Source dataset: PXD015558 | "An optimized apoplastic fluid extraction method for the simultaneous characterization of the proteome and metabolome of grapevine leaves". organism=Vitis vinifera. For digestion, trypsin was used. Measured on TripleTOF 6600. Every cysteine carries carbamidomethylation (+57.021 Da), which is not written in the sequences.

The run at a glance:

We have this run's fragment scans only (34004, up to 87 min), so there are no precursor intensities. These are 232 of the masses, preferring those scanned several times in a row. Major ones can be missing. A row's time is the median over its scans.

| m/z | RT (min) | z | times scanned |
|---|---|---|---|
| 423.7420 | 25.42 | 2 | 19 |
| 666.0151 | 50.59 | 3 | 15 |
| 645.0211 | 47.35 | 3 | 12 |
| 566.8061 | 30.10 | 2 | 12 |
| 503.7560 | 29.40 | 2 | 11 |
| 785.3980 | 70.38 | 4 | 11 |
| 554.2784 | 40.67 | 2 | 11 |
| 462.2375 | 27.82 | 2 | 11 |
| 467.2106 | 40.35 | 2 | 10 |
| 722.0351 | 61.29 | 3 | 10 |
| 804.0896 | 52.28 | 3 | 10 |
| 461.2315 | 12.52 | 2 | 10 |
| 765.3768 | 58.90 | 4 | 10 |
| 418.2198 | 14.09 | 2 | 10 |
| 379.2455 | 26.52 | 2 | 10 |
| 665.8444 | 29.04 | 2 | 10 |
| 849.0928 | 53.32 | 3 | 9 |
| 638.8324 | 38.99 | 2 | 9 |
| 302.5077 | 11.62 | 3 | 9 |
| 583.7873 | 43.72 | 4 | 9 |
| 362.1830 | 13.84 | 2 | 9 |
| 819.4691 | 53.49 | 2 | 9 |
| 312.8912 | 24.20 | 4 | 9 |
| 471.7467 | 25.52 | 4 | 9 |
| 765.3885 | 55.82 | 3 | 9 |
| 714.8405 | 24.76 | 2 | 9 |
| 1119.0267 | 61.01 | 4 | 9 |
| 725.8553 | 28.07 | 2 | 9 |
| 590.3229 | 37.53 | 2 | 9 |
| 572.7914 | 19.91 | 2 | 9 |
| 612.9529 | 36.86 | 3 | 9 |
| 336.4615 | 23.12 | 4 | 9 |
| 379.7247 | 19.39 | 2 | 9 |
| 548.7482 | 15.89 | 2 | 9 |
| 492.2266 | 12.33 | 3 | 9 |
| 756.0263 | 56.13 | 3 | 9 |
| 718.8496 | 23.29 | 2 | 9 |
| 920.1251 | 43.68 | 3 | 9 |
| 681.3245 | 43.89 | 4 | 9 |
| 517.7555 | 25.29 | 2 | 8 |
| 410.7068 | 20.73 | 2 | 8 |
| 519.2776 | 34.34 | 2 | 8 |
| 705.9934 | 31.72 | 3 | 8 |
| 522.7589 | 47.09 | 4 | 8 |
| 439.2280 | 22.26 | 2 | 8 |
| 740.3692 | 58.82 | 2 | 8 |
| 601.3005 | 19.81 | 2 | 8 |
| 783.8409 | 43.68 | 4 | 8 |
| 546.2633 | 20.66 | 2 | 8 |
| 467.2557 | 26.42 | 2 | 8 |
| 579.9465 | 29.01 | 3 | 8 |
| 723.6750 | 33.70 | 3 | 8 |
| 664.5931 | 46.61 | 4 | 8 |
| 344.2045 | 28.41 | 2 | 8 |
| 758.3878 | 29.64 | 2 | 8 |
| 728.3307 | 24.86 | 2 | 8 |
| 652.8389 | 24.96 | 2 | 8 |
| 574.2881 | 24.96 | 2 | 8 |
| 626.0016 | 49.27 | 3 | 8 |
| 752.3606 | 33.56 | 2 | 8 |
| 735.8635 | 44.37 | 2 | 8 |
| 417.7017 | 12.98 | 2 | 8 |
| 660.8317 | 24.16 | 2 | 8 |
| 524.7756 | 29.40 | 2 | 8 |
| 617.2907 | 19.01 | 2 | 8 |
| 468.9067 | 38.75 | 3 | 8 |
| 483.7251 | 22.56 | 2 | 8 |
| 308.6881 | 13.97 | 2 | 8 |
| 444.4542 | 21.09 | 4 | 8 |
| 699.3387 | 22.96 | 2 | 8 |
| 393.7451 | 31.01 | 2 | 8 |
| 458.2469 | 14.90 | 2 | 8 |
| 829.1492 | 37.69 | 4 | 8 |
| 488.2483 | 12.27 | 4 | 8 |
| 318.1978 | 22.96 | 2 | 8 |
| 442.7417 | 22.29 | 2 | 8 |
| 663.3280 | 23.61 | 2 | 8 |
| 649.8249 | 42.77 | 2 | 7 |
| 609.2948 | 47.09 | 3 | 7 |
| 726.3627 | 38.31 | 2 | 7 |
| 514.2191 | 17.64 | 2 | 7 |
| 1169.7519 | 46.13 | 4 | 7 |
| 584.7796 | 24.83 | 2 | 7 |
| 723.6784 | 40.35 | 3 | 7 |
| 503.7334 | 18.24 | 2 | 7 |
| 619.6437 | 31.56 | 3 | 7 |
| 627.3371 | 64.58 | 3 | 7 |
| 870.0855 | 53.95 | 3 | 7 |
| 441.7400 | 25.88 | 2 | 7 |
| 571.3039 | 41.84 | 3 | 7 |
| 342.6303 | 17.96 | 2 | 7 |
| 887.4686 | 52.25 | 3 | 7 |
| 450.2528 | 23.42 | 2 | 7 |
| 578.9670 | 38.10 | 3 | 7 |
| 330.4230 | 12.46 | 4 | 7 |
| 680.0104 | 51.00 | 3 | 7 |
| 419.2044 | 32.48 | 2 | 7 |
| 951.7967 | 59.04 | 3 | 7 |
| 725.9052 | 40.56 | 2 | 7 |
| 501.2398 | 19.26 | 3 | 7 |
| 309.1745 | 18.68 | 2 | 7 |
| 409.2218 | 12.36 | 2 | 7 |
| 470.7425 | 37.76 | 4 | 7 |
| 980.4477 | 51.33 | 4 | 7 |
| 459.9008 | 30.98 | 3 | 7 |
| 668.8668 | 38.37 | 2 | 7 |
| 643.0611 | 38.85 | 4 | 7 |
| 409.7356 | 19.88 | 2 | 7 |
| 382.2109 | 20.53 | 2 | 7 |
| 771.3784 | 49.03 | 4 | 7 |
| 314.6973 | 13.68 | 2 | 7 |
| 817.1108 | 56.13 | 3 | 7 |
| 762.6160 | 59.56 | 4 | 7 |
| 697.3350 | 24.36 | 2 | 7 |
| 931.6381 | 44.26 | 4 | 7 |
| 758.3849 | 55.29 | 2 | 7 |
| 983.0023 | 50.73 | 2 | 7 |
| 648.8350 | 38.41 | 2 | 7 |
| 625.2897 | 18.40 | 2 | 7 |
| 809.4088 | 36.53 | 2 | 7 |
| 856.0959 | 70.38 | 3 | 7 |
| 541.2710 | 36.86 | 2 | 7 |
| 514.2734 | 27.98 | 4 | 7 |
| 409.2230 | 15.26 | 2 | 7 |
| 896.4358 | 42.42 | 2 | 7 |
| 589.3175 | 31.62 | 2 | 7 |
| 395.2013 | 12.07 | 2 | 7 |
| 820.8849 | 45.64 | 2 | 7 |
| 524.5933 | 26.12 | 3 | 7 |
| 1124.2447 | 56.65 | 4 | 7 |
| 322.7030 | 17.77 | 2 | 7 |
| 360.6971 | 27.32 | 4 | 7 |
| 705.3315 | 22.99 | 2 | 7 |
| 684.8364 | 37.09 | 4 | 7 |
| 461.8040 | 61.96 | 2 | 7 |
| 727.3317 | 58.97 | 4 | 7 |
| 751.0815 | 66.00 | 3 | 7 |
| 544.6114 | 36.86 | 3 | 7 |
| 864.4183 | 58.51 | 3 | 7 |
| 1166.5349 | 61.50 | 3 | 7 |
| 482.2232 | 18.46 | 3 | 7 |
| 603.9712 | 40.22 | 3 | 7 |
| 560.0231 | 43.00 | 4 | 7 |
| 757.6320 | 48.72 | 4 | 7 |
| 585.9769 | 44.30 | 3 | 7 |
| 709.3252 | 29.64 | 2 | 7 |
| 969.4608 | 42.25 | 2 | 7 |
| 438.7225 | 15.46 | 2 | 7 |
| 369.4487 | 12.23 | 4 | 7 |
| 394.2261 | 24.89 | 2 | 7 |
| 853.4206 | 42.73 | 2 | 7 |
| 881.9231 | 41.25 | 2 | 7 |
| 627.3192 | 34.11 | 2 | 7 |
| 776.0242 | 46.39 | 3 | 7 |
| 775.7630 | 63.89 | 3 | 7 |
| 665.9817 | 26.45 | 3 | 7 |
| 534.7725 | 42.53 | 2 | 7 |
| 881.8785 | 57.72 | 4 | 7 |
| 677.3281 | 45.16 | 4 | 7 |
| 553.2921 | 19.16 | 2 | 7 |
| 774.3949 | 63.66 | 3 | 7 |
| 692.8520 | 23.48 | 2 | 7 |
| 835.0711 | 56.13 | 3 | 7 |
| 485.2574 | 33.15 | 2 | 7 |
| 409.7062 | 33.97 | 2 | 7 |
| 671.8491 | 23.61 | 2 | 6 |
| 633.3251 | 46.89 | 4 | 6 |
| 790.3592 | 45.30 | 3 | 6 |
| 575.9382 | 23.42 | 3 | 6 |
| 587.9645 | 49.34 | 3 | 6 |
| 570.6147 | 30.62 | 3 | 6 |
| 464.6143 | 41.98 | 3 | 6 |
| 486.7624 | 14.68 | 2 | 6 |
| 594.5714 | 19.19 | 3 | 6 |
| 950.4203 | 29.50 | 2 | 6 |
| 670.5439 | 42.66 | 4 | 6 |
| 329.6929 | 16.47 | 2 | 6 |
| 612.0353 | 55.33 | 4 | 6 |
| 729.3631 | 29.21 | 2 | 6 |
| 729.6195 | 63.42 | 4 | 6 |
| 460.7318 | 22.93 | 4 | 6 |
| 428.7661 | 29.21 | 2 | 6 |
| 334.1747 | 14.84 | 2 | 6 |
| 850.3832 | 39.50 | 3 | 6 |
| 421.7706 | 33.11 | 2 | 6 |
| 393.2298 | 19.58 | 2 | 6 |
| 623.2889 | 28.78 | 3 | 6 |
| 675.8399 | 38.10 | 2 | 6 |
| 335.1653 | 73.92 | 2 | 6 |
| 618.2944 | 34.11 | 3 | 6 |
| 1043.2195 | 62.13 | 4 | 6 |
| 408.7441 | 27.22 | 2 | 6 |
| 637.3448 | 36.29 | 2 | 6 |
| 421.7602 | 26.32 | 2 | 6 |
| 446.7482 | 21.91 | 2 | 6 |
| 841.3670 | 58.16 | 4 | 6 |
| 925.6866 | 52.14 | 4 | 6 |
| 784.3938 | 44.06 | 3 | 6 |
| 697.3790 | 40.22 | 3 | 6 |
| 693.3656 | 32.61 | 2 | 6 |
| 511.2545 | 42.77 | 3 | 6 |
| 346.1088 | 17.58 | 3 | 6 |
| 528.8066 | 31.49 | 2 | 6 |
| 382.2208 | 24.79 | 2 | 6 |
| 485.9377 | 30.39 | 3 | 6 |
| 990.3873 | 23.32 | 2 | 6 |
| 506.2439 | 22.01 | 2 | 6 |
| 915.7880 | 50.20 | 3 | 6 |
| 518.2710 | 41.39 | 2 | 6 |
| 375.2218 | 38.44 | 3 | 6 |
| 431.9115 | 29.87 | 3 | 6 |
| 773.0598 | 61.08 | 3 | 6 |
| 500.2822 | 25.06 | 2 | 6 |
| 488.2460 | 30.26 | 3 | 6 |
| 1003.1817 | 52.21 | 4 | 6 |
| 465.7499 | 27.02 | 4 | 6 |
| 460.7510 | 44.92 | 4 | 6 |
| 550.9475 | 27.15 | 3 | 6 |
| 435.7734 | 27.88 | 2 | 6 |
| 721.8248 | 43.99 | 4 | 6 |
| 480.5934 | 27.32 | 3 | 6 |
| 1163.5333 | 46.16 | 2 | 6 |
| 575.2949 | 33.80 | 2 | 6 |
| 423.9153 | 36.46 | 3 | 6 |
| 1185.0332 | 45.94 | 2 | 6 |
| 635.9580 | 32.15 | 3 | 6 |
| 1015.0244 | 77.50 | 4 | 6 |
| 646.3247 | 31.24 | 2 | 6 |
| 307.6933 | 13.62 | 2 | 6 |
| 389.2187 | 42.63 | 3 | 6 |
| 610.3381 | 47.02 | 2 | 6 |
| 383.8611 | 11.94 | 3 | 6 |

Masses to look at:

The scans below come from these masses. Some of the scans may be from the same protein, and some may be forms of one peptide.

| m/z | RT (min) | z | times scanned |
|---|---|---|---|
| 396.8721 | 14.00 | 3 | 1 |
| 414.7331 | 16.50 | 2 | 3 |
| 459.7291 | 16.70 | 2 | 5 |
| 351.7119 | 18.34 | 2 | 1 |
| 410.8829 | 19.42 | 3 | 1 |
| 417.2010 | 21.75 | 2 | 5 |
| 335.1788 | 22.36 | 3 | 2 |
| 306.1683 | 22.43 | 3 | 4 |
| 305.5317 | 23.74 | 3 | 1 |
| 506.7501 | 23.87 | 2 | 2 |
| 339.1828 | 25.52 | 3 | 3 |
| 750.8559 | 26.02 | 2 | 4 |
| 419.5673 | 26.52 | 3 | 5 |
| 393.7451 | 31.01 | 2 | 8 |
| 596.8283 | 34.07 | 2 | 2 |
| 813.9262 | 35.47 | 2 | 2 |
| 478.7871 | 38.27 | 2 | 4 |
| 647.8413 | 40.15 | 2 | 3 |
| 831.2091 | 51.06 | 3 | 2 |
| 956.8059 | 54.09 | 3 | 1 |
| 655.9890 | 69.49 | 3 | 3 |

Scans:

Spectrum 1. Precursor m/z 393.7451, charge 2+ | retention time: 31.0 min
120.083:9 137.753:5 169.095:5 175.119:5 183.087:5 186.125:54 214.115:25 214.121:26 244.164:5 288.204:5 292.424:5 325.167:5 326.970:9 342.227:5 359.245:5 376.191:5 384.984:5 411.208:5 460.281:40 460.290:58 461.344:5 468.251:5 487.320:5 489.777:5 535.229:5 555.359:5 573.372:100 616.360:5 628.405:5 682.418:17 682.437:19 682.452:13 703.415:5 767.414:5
Peptide candidates:
1. NVLTALR (prob. 0.99)
From: glucan endo-1,3-beta-D-glucosidase (VitviT2T_016442, A0ABY9CTJ4)
Peak annotations: 175.119 y1 +R, 288.204 y2 +L, 359.245 y3 +A, 460.290 y4 +T, 573.372 y5 +L, 214.121 b2 +NV, 555.359 y5-H2O, 186.125 a2

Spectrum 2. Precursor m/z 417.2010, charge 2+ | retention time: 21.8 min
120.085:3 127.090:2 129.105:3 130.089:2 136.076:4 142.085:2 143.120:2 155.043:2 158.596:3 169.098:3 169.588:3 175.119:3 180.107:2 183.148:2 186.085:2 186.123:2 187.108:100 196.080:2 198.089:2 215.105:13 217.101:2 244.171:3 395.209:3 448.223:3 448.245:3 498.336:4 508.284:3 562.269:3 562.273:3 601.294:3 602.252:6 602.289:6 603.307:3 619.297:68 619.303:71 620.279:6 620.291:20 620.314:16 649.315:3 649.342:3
Peptide candidates:
1. DVGNSWR (prob. 0.85)
From: Alpha-galactosidase (AGAL_0, A0A438K4K5)
Peak annotations: 175.119 y1 +R, 562.273 y4 +NSW, 619.297 y5 +G, 215.105 b2 +DV, 601.294 y5-H2O, 187.108 a2, 620.291 y5 isotope

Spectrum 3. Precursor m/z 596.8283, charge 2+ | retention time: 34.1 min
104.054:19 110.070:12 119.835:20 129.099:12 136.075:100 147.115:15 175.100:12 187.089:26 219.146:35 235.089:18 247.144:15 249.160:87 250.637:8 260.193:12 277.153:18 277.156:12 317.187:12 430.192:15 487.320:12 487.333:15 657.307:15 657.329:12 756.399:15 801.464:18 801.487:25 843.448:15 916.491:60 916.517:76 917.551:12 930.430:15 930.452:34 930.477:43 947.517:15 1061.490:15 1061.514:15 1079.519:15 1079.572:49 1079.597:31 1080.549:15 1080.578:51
Peptide candidates:
1. IYDSNIQVLK (prob. 0.90)
From: glucan endo-1,3-beta-D-glucosidase (VitviT2T_016442, A0ABY9CTJ4)
Peak annotations: 147.115 y1 +K, 260.193 y2 +L, 487.320 y4 +QV, 801.487 y7 +SNI, 916.517 y8 +D, 1079.572 y9 +Y, 277.156 b2 +IY, 249.160 a2, 430.192 internal DSNI, 136.075 Y immonium, 1080.578 y9 isotope

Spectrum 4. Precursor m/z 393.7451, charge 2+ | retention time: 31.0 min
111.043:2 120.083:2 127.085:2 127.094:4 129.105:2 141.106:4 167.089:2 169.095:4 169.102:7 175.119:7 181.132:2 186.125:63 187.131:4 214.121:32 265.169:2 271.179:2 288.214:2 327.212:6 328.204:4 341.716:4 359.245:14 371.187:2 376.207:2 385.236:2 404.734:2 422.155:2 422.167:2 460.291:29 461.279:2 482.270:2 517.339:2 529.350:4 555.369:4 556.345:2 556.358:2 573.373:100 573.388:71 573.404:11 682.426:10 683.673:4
Same precursor as scan 1 and at about the same time. Shared peaks include scan 1's b2, y1, y3, y4 and y5.
Peptide candidates:
1. NVLTALR (prob. 0.99)
From: glucan endo-1,3-beta-D-glucosidase (VitviT2T_016442, A0ABY9CTJ4)
Peak annotations: 175.119 y1 +R, 288.214 y2 +L, 359.245 y3 +A, 460.291 y4 +T, 573.373 y5 +L, 214.121 b2 +NV, 327.212 b3 +L, 271.179 y2-NH3, 555.369 y5-H2O, 556.345 y5-NH3, 328.204 y6-NH3 2+, 482.270 b5-NH3, 186.125 a2, 385.236 precursor-NH3 2+, 187.131 a2 isotope

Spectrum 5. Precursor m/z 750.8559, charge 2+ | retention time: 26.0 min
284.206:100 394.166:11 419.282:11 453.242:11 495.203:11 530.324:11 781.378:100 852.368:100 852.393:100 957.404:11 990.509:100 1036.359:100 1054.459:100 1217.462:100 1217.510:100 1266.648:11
Peptide candidates:
1. LGIYSDAGTQTCSK (prob. 0.90)
From: Alpha-galactosidase (AGAL_0, A0A438K4K5)
Peak annotations: 394.166 y3 +CSK, 781.378 y7, 852.393 y8 +A, 1054.459 y10 +SD, 1217.510 y11 +Y, 284.206 b3 +LGI

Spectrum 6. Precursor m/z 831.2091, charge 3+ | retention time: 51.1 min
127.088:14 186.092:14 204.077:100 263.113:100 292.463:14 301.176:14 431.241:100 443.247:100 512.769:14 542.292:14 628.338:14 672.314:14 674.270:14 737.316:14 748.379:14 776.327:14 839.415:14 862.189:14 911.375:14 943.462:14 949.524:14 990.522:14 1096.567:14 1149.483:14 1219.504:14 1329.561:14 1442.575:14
Peptide candidates: no confident match

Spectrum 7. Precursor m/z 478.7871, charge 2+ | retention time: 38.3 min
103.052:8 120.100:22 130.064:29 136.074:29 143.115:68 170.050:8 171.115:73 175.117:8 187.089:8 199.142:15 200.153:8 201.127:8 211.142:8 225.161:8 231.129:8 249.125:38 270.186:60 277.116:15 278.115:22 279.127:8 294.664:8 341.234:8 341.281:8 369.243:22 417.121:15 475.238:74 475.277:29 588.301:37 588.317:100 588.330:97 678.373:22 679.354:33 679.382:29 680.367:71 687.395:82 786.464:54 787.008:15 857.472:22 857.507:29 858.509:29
Peptide candidates:
1. VAVVLWNR (prob. 0.99)
From: Alpha-galactosidase (AGAL_0, A0A438K4K5)
Peak annotations: 175.117 y1 +R, 475.238 y3 +WN, 588.330 y4 +L, 294.664 y4 2+, 687.395 y5 +V, 786.464 y6 +V, 857.507 y7 +A, 171.115 b2 +VA, 270.186 b3 +V, 369.243 b4 +V, 143.115 a2, 199.142 internal VV, 858.509 y7 isotope

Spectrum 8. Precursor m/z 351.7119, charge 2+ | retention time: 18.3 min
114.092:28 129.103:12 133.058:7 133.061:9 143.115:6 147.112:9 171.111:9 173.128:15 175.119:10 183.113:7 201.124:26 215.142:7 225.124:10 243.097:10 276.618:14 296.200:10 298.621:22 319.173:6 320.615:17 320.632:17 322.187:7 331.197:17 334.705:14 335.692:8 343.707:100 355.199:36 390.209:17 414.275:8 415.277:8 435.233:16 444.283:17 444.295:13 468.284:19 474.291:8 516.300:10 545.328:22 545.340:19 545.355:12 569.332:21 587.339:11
Peptide candidates: unassigned

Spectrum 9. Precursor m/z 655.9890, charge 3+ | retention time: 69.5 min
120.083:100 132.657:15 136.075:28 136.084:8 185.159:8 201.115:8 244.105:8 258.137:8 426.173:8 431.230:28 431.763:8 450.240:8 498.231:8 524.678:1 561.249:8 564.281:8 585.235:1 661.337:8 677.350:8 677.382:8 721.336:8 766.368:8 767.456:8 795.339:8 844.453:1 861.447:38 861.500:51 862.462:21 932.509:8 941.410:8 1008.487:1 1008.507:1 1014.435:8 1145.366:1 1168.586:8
Peptide candidates:
1. DQIGSFFYFPSLNFQR (prob. 0.90)
From: Monocopper oxidase-like protein SKU5 (SKU5_1, A0A438K393)
Peak annotations: 450.240 y3 +FQR, 564.281 y4 +N, 677.382 y5 +L, 861.447 y7 +PS, 431.230 y7 2+, 1008.507 y8 +F, 795.339 b7, 941.410 b8-NH3, 258.137 internal IGS, 120.083 F immonium, 136.075 Y immonium, 862.462 y7 isotope

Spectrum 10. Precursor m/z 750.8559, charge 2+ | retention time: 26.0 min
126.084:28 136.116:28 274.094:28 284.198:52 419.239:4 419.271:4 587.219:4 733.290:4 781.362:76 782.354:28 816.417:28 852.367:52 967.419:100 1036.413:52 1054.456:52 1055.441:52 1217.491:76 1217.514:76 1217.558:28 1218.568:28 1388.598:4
The same precursor as scan 5 and at about the same time. Shared peaks include scan 5's b3, y7, y10 and y11.
Peptide candidates:
1. LGIYSDAGTQTCSK (prob. 0.90)
From: Alpha-galactosidase (AGAL_0, A0A438K4K5)
Peak annotations: 781.362 y7, 967.419 y9 +DA, 1054.456 y10 +S, 1217.514 y11 +Y, 284.198 b3 +LGI, 782.354 y7 isotope, 1055.441 y10 isotope

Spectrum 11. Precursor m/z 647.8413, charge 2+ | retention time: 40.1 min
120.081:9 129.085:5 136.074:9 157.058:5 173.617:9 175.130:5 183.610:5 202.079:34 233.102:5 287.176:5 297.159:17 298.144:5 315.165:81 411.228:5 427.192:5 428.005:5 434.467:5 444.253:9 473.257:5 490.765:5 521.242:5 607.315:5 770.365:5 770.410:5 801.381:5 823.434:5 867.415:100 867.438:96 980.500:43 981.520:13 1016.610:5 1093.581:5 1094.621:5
Peptide candidates:
1. NSILPYYPATR (prob. 0.99)
From: glucan endo-1,3-beta-D-glucosidase (VitviT2T_016442, A0ABY9CTJ4)
Peak annotations: 444.253 y4, 607.315 y5 +Y, 770.365 y6 +Y, 867.438 y7 +P, 980.500 y8 +L, 490.765 y8 2+, 1093.581 y9 +I, 202.079 b2 +NS, 315.165 b3 +I, 297.159 b3-H2O, 298.144 b3-NH3, 411.228 b4-NH3, 287.176 a3, 521.242 internal PYYP, 136.074 Y immonium, 981.520 y8 isotope

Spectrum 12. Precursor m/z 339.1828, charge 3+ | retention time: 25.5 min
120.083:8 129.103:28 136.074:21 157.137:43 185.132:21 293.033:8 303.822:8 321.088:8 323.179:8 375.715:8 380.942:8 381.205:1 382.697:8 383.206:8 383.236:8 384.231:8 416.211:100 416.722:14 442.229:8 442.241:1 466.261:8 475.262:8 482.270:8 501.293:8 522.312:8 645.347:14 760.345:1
Peptide candidates:
1. ALADYVHAR (prob. 0.99)
From: a variant or close relative of Alpha-galactosidase (AGAL_0, A0A438K4K5)
Peak annotations: 383.206 y3 +HAR, 482.270 y4 +V, 645.347 y5 +Y, 323.179 y5 2+, 760.345 y6 +D, 416.211 y7 2+ +A, 185.132 b2 +AL, 157.137 a2, 136.074 Y immonium

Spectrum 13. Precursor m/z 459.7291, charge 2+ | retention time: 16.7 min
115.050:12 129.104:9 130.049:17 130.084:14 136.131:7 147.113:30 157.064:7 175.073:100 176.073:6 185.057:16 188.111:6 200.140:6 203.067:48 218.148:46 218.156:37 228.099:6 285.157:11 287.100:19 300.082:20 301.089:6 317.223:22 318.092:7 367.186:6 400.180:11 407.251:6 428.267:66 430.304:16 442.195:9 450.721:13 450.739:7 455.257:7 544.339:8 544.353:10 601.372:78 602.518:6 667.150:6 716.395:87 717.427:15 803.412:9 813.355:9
Peptide candidates:
1. DSDGNLVAK (prob. 0.99)
From: Alpha-galactosidase (AGAL_0, A0A438K4K5)
Peak annotations: 147.113 y1 +K, 218.148 y2 +A, 317.223 y3 +V, 430.304 y4 +L, 544.339 y5 +N, 601.372 y6 +G, 716.395 y7 +D, 803.412 y8 +S, 203.067 b2 +DS, 318.092 b3 +D, 129.104 y1-H2O, 130.084 y1-NH3, 200.140 y2-H2O, 185.057 b2-H2O, 300.082 b3-H2O, 175.073 a2, 450.721 precursor-H2O 2+, 285.157 internal GNL, 287.100 internal DGN, 400.180 internal DGNL, 176.073 a2 isotope, 301.089 b3-H2O isotope

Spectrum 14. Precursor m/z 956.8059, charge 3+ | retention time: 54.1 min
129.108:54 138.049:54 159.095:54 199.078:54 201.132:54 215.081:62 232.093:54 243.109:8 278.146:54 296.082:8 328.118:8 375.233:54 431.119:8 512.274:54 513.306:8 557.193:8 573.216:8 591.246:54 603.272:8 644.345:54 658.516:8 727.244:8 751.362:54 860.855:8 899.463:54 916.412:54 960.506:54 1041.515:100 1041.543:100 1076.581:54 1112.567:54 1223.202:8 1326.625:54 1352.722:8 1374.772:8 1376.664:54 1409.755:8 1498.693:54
Peptide candidates: no confident match

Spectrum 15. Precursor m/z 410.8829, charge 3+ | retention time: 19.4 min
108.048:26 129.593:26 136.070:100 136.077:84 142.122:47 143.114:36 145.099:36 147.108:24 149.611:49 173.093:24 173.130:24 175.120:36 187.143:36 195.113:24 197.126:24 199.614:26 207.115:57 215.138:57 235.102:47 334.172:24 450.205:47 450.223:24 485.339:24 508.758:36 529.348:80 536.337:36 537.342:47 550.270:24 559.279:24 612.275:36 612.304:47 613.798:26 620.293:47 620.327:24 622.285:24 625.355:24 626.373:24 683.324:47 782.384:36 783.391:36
Peptide candidates:
1. LTAYVAPHACK (prob. 0.99)
From: a variant or close relative of Alpha-galactosidase (AGAL_0, A0A438K4K5)
Peak annotations: 147.108 y1 +K, 612.304 y5, 683.324 y6 +A, 782.384 y7 +V, 508.758 y9 2+ +AY, 559.279 y10 2+ +T, 215.138 b2 +LT, 550.270 y10-H2O 2+, 197.126 b2-H2O, 187.143 a2, 334.172 internal AYV, 136.077 Y immonium, 783.391 y7 isotope

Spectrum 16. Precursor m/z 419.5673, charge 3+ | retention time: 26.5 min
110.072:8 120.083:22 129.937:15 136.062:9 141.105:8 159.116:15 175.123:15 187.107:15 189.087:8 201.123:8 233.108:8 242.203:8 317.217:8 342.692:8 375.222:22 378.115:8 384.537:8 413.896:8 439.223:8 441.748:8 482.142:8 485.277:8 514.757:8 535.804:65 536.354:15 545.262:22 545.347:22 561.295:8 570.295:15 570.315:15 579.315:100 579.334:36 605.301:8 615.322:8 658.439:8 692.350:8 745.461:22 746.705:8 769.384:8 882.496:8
Peptide candidates:
1. VSSTHSLGILSR (prob. 0.90)
From: glucan endo-1,3-beta-D-glucosidase (VitviT2T_016442, A0ABY9CTJ4)
Peak annotations: 175.123 y1 +R, 375.222 y3 +LS, 545.347 y5 +GI, 658.439 y6 +L, 745.461 y7 +S, 535.804 y10 2+ +STH, 579.315 y11 2+ +S, 187.107 b2 +VS, 769.384 b8, 882.496 b9 +I, 441.748 b9 2+, 570.315 y11-H2O 2+, 159.116 a2, 413.896 precursor-NH3 3+, 189.087 internal ST, 201.123 internal SL, 110.072 H immonium

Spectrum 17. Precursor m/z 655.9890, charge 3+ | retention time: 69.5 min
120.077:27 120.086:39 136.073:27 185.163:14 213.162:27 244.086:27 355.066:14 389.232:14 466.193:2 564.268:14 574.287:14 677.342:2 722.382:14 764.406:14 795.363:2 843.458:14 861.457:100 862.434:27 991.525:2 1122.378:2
Peptide candidates:
1. DQIGSFFYFPSLNFQR (prob. 0.90)
From: Monocopper oxidase-like protein SKU5 (SKU5_1, A0A438K393)
Peak annotations: 564.268 y4, 677.342 y5 +L, 764.406 y6 +S, 861.457 y7 +P, 244.086 b2 +DQ, 795.363 b7, 843.458 y7-H2O, 991.525 y8-NH3, 120.077 F immonium, 136.073 Y immonium

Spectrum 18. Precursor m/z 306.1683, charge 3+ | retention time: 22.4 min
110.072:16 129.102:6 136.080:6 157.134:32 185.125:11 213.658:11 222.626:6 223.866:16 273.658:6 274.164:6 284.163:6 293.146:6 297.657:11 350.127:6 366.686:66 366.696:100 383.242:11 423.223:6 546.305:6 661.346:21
Peptide candidates:
1. ALADYVHK (prob. 0.99)
From: Alpha-galactosidase (AGAL_0, A0A438K4K5)
Peak annotations: 284.163 y2 +HK, 383.242 y3 +V, 546.305 y4 +Y, 273.658 y4 2+, 661.346 y5 +D, 366.686 y6 2+ +A, 423.223 y7 2+ +L, 185.125 b2 +AL, 129.102 y1-H2O, 157.134 a2, 110.072 H immonium

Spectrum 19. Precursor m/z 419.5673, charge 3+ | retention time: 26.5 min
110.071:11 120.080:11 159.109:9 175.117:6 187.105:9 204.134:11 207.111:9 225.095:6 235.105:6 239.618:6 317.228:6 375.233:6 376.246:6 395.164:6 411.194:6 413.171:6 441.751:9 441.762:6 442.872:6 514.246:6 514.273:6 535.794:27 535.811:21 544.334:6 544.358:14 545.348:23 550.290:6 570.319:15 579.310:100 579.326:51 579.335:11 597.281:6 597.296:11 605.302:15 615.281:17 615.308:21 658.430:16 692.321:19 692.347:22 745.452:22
Same precursor as scan 16 and at about the same time. The peaks in common include scan 16's b2, b9 2+, y1, y5, y6, y7, y10 2+ and y11 2+.
Peptide candidates:
1. VSSTHSLGILSR (prob. 0.90)
From: glucan endo-1,3-beta-D-glucosidase (VitviT2T_016442, A0ABY9CTJ4)
Peak annotations: 175.117 y1 +R, 375.233 y3 +LS, 545.348 y5 +GI, 658.430 y6 +L, 745.452 y7 +S, 441.762 y8 2+ +H, 535.794 y10 2+ +ST, 579.310 y11 2+ +S, 187.105 b2 +VS, 441.751 b9 2+, 570.319 y11-H2O 2+, 159.109 a2, 225.095 internal HS, 413.171 internal SSTH, 110.071 H immonium

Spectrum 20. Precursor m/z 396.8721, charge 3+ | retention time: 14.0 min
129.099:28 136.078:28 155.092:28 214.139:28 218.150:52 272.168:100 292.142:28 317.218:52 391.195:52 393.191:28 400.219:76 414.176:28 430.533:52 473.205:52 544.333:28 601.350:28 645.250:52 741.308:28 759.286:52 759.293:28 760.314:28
Against scan 13, the neutral mass is about 270.15 Da heavier. Shared peaks include that scan's y2, y3 and y5.
Peptide candidates:
1. NRDSDGNLVAK (prob. 0.99)
From: Alpha-galactosidase (AGAL_0, A0A438K4K5)
Peak annotations: 218.150 y2 +AK, 317.218 y3 +V, 544.333 y5 +NL, 601.350 y6 +G, 136.078 b2 2+ +NR, 473.205 b4 +DS, 645.250 b6 +DG, 759.293 b7 +N, 129.099 y1-H2O, 393.191 y8-H2O 2+, 741.308 b7-H2O, 391.195 precursor-NH3 3+

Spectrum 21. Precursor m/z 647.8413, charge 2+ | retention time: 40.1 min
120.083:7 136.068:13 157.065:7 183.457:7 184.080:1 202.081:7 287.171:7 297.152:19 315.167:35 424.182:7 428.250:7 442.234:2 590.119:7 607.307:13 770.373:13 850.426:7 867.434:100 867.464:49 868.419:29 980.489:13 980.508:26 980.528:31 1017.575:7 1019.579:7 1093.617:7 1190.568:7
Same precursor as scan 11 and at about the same time. Recurring here: scan 11's b2, b3, y5, y6 and y7.
Peptide candidates:
1. NSILPYYPATR (prob. 0.99)
From: glucan endo-1,3-beta-D-glucosidase (VitviT2T_016442, A0ABY9CTJ4)
Peak annotations: 607.307 y5, 770.373 y6 +Y, 867.434 y7 +P, 980.528 y8 +L, 1093.617 y9 +I, 202.081 b2 +NS, 315.167 b3 +I, 428.250 b4 +L, 850.426 y7-NH3, 297.152 b3-H2O, 287.171 a3, 424.182 internal PYY

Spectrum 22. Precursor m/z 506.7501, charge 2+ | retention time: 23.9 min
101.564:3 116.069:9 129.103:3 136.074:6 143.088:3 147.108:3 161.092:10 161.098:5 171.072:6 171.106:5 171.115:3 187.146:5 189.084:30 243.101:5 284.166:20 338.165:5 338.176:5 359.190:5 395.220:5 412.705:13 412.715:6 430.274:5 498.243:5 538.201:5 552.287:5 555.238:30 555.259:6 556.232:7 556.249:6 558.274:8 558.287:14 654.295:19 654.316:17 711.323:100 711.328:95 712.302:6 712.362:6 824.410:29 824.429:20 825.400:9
Peptide candidates:
1. STIGVCYGR (prob. 0.99)
From: glucan endo-1,3-beta-D-glucosidase (VitviT2T_016442, A0ABY9CTJ4)
Peak annotations: 555.238 y4, 654.295 y5 +V, 711.323 y6 +G, 824.410 y7 +I, 412.705 y7 2+, 189.084 b2 +ST, 359.190 b4 +IG, 538.201 y4-NH3, 171.072 b2-H2O, 284.166 b3-H2O, 161.092 a2, 498.243 precursor-NH3 2+, 171.115 internal IG, 136.074 Y immonium, 556.232 y4 isotope, 556.249 y4 isotope, 825.400 y7 isotope

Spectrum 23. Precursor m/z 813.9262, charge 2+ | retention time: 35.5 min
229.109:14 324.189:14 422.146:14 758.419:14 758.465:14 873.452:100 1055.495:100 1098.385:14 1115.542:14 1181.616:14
Peptide candidates:
1. EVIAVNQDELGVQGR (prob. 0.90)
From: Alpha-galactosidase (AGAL_0, A0A438K4K5)
Peak annotations: 758.419 y7, 873.452 y8 +D, 1115.542 y10 +NQ, 229.109 b2 +EV, 324.189 b3-H2O

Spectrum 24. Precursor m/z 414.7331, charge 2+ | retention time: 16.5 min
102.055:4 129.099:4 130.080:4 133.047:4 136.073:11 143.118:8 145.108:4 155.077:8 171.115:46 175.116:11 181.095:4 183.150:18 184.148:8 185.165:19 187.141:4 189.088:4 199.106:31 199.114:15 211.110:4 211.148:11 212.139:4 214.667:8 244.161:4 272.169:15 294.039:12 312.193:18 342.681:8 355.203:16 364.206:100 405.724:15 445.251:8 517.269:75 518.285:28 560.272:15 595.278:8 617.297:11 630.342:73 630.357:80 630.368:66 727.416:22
Peptide candidates:
1. TPLTGSPR (prob. 0.99)
From: Monocopper oxidase-like protein SKU5 (SKU5_1, A0A438K393)
Peak annotations: 175.116 y1 +R, 272.169 y2 +P, 517.269 y5 +TGS, 630.357 y6 +L, 727.416 y7 +P, 364.206 y7 2+, 199.106 b2 +TP, 312.193 b3 +L, 355.203 y7-H2O 2+, 181.095 b2-H2O, 171.115 a2, 405.724 precursor-H2O 2+

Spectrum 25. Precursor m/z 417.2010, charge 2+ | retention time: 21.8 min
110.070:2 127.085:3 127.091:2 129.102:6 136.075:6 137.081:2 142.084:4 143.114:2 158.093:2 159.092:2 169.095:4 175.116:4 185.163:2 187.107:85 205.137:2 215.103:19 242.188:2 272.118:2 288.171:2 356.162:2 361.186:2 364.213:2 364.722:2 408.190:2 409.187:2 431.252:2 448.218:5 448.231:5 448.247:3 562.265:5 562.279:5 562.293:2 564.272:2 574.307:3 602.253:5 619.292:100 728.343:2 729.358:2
Same precursor as scan 2 and at about the same time. Recurring here: scan 2's b2, y1, y4 and y5.
Peptide candidates:
1. DVGNSWR (prob. 0.85)
From: Alpha-galactosidase (AGAL_0, A0A438K4K5)
Peak annotations: 175.116 y1 +R, 361.186 y2 +W, 448.231 y3 +S, 562.279 y4 +N, 619.292 y5 +G, 215.103 b2 +DV, 272.118 b3 +G, 158.093 y1-NH3, 602.253 y5-NH3, 187.107 a2, 408.190 precursor-H2O 2+, 159.092 W immonium

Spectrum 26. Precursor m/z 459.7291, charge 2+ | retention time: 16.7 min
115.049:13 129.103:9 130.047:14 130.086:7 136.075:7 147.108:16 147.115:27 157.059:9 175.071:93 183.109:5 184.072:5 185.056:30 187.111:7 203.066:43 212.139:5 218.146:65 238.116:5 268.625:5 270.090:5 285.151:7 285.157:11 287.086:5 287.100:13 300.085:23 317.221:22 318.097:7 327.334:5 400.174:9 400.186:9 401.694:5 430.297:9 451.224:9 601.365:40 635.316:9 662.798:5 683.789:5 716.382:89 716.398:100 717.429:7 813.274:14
The same precursor as scan 13 and at about the same time. Recurring here: scan 13's b2, b3, y1, y2, y3, y4, y6 and y7.
Peptide candidates:
1. DSDGNLVAK (prob. 0.99)
From: Alpha-galactosidase (AGAL_0, A0A438K4K5)
Peak annotations: 147.115 y1 +K, 218.146 y2 +A, 317.221 y3 +V, 430.297 y4 +L, 601.365 y6 +GN, 716.398 y7 +D, 203.066 b2 +DS, 318.097 b3 +D, 129.103 y1-H2O, 130.086 y1-NH3, 185.056 b2-H2O, 300.085 b3-H2O, 175.071 a2, 451.224 precursor-NH3 2+, 285.157 internal GNL, 287.100 internal DGN, 400.186 internal DGNL

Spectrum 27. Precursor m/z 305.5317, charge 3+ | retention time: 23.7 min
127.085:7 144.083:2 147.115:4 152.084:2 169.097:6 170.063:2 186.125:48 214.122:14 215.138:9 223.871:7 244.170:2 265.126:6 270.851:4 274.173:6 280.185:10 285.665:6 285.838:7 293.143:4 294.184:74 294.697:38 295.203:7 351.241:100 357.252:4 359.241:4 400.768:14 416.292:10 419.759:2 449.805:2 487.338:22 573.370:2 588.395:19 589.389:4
Relative to scan 1, this peptide measures about 128.10 Da heavier. The peaks in common include that scan's b2. Moved by the same mass: that scan's y2 to 416.292 (y3 here), y3 to 487.338 (y4 here), y4 to 588.395 (y5 here).
Peptide candidates:
1. NVLTALRK (prob. 0.99)
From: glucan endo-1,3-beta-D-glucosidase (VitviT2T_016442, A0ABY9CTJ4)
Peak annotations: 147.115 y1 +K, 416.292 y3 +LR, 487.338 y4 +A, 244.170 y4 2+, 588.395 y5 +T, 294.697 y5 2+, 351.241 y6 2+ +L, 400.768 y7 2+ +V, 214.122 b2 +NV, 186.125 a2, 215.138 internal LT, 295.203 y5 2+ isotope, 589.389 y5 isotope

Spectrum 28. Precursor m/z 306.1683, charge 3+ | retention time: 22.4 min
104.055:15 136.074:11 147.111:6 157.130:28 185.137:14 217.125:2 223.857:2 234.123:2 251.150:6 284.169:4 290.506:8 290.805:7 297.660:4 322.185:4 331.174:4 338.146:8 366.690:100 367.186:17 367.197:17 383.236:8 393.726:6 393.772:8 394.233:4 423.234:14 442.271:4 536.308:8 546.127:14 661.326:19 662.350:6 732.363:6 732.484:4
Same precursor as scan 18 and at about the same time. Shared peaks include scan 18's y2, y3, y6 2+ and y7 2+.
Peptide candidates:
1. ALADYVHK (prob. 0.99)
From: Alpha-galactosidase (AGAL_0, A0A438K4K5)
Peak annotations: 147.111 y1 +K, 284.169 y2 +H, 383.236 y3 +V, 661.326 y5 +DY, 331.174 y5 2+, 732.363 y6 +A, 366.690 y6 2+, 423.234 y7 2+ +L, 157.130 a2, 136.074 Y immonium, 367.186 y6 2+ isotope, 367.197 y6 2+ isotope

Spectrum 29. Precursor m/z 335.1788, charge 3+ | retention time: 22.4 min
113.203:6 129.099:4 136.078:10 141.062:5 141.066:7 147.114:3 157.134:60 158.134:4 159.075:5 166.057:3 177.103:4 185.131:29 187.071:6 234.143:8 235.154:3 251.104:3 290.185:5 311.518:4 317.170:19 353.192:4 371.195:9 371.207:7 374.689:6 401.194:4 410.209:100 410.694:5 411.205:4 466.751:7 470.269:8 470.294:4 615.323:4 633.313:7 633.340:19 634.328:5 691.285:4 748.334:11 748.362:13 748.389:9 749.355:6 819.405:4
Peptide candidates:
1. ALADYVHSK (prob. 0.99)
From: Alpha-galactosidase (AGAL_0, A0A438K4K5)
Peak annotations: 147.114 y1 +K, 234.143 y2 +S, 371.207 y3 +H, 470.269 y4 +V, 633.340 y5 +Y, 317.170 y5 2+, 748.362 y6 +D, 374.689 y6 2+, 819.405 y7 +A, 410.209 y7 2+, 466.751 y8 2+ +L, 185.131 b2 +AL, 371.195 b4 +AD, 633.313 b6 +YV, 177.103 y3-H2O 2+, 401.194 y7-H2O 2+, 353.192 b4-H2O, 615.323 b6-H2O, 157.134 a2, 159.075 internal AD-CO, 187.071 internal AD, 136.078 Y immonium, 158.134 a2 isotope, 749.355 y6 isotope

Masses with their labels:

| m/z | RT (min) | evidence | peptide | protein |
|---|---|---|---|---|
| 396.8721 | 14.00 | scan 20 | NRDSDGNLVAK | Alpha-galactosidase (A0A438K4K5) |
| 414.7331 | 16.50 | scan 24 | TPLTGSPR | Monocopper oxidase-like protein SKU5 (A0A438K393) |
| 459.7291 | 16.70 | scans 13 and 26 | DSDGNLVAK | Alpha-galactosidase (A0A438K4K5) |
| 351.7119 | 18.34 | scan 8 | unknown | - |
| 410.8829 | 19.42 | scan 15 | LTAYVAPHACK | a variant or close relative of Alpha-galactosidase (A0A438K4K5) |
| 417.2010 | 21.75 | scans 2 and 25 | DVGNSWR | Alpha-galactosidase (A0A438K4K5) |
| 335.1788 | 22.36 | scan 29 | ALADYVHSK | Alpha-galactosidase (A0A438K4K5) |
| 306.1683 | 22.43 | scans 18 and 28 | ALADYVHK | Alpha-galactosidase (A0A438K4K5) |
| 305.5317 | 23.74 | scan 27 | NVLTALRK | glucan endo-1,3-beta-D-glucosidase (A0ABY9CTJ4) |
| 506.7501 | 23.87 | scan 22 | STIGVCYGR | glucan endo-1,3-beta-D-glucosidase (A0ABY9CTJ4) |
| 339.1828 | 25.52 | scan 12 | ALADYVHAR | a variant or close relative of Alpha-galactosidase (A0A438K4K5) |
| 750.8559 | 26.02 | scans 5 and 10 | LGIYSDAGTQTCSK | Alpha-galactosidase (A0A438K4K5) |
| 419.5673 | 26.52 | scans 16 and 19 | VSSTHSLGILSR | glucan endo-1,3-beta-D-glucosidase (A0ABY9CTJ4) |
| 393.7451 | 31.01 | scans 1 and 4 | NVLTALR | glucan endo-1,3-beta-D-glucosidase (A0ABY9CTJ4) |
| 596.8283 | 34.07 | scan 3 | IYDSNIQVLK | glucan endo-1,3-beta-D-glucosidase (A0ABY9CTJ4) |
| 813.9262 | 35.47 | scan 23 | EVIAVNQDELGVQGR | Alpha-galactosidase (A0A438K4K5) |
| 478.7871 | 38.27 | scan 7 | VAVVLWNR | Alpha-galactosidase (A0A438K4K5) |
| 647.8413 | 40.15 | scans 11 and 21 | NSILPYYPATR | glucan endo-1,3-beta-D-glucosidase (A0ABY9CTJ4) |
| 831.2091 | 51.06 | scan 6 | unknown | - |
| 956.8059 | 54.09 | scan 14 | unknown | - |
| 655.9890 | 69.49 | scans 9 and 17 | DQIGSFFYFPSLNFQR | Monocopper oxidase-like protein SKU5 (A0A438K393) |

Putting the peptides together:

- Scans 1, 3, 4, 11, 16, 19, 21, 22 and 27: 6 peptides of glucan endo-1,3-beta-D-glucosidase (VitviT2T_016442, A0ABY9CTJ4). These scans cover residues 24-32, 57-66, 100-110, 137-144 and 153-164 of its 494 residues.
- Scans 2, 5, 7, 10, 12, 13, 15, 18, 20, 23, 25, 26, 28 and 29: 10 peptides of Alpha-galactosidase (AGAL_0, A0A438K4K5) or of its close relatives.
- Scans 9, 17 and 24: 2 peptides of Monocopper oxidase-like protein SKU5 (SKU5_1, A0A438K393). These scans cover residues 119-134 and 450-457 of its 622 residues.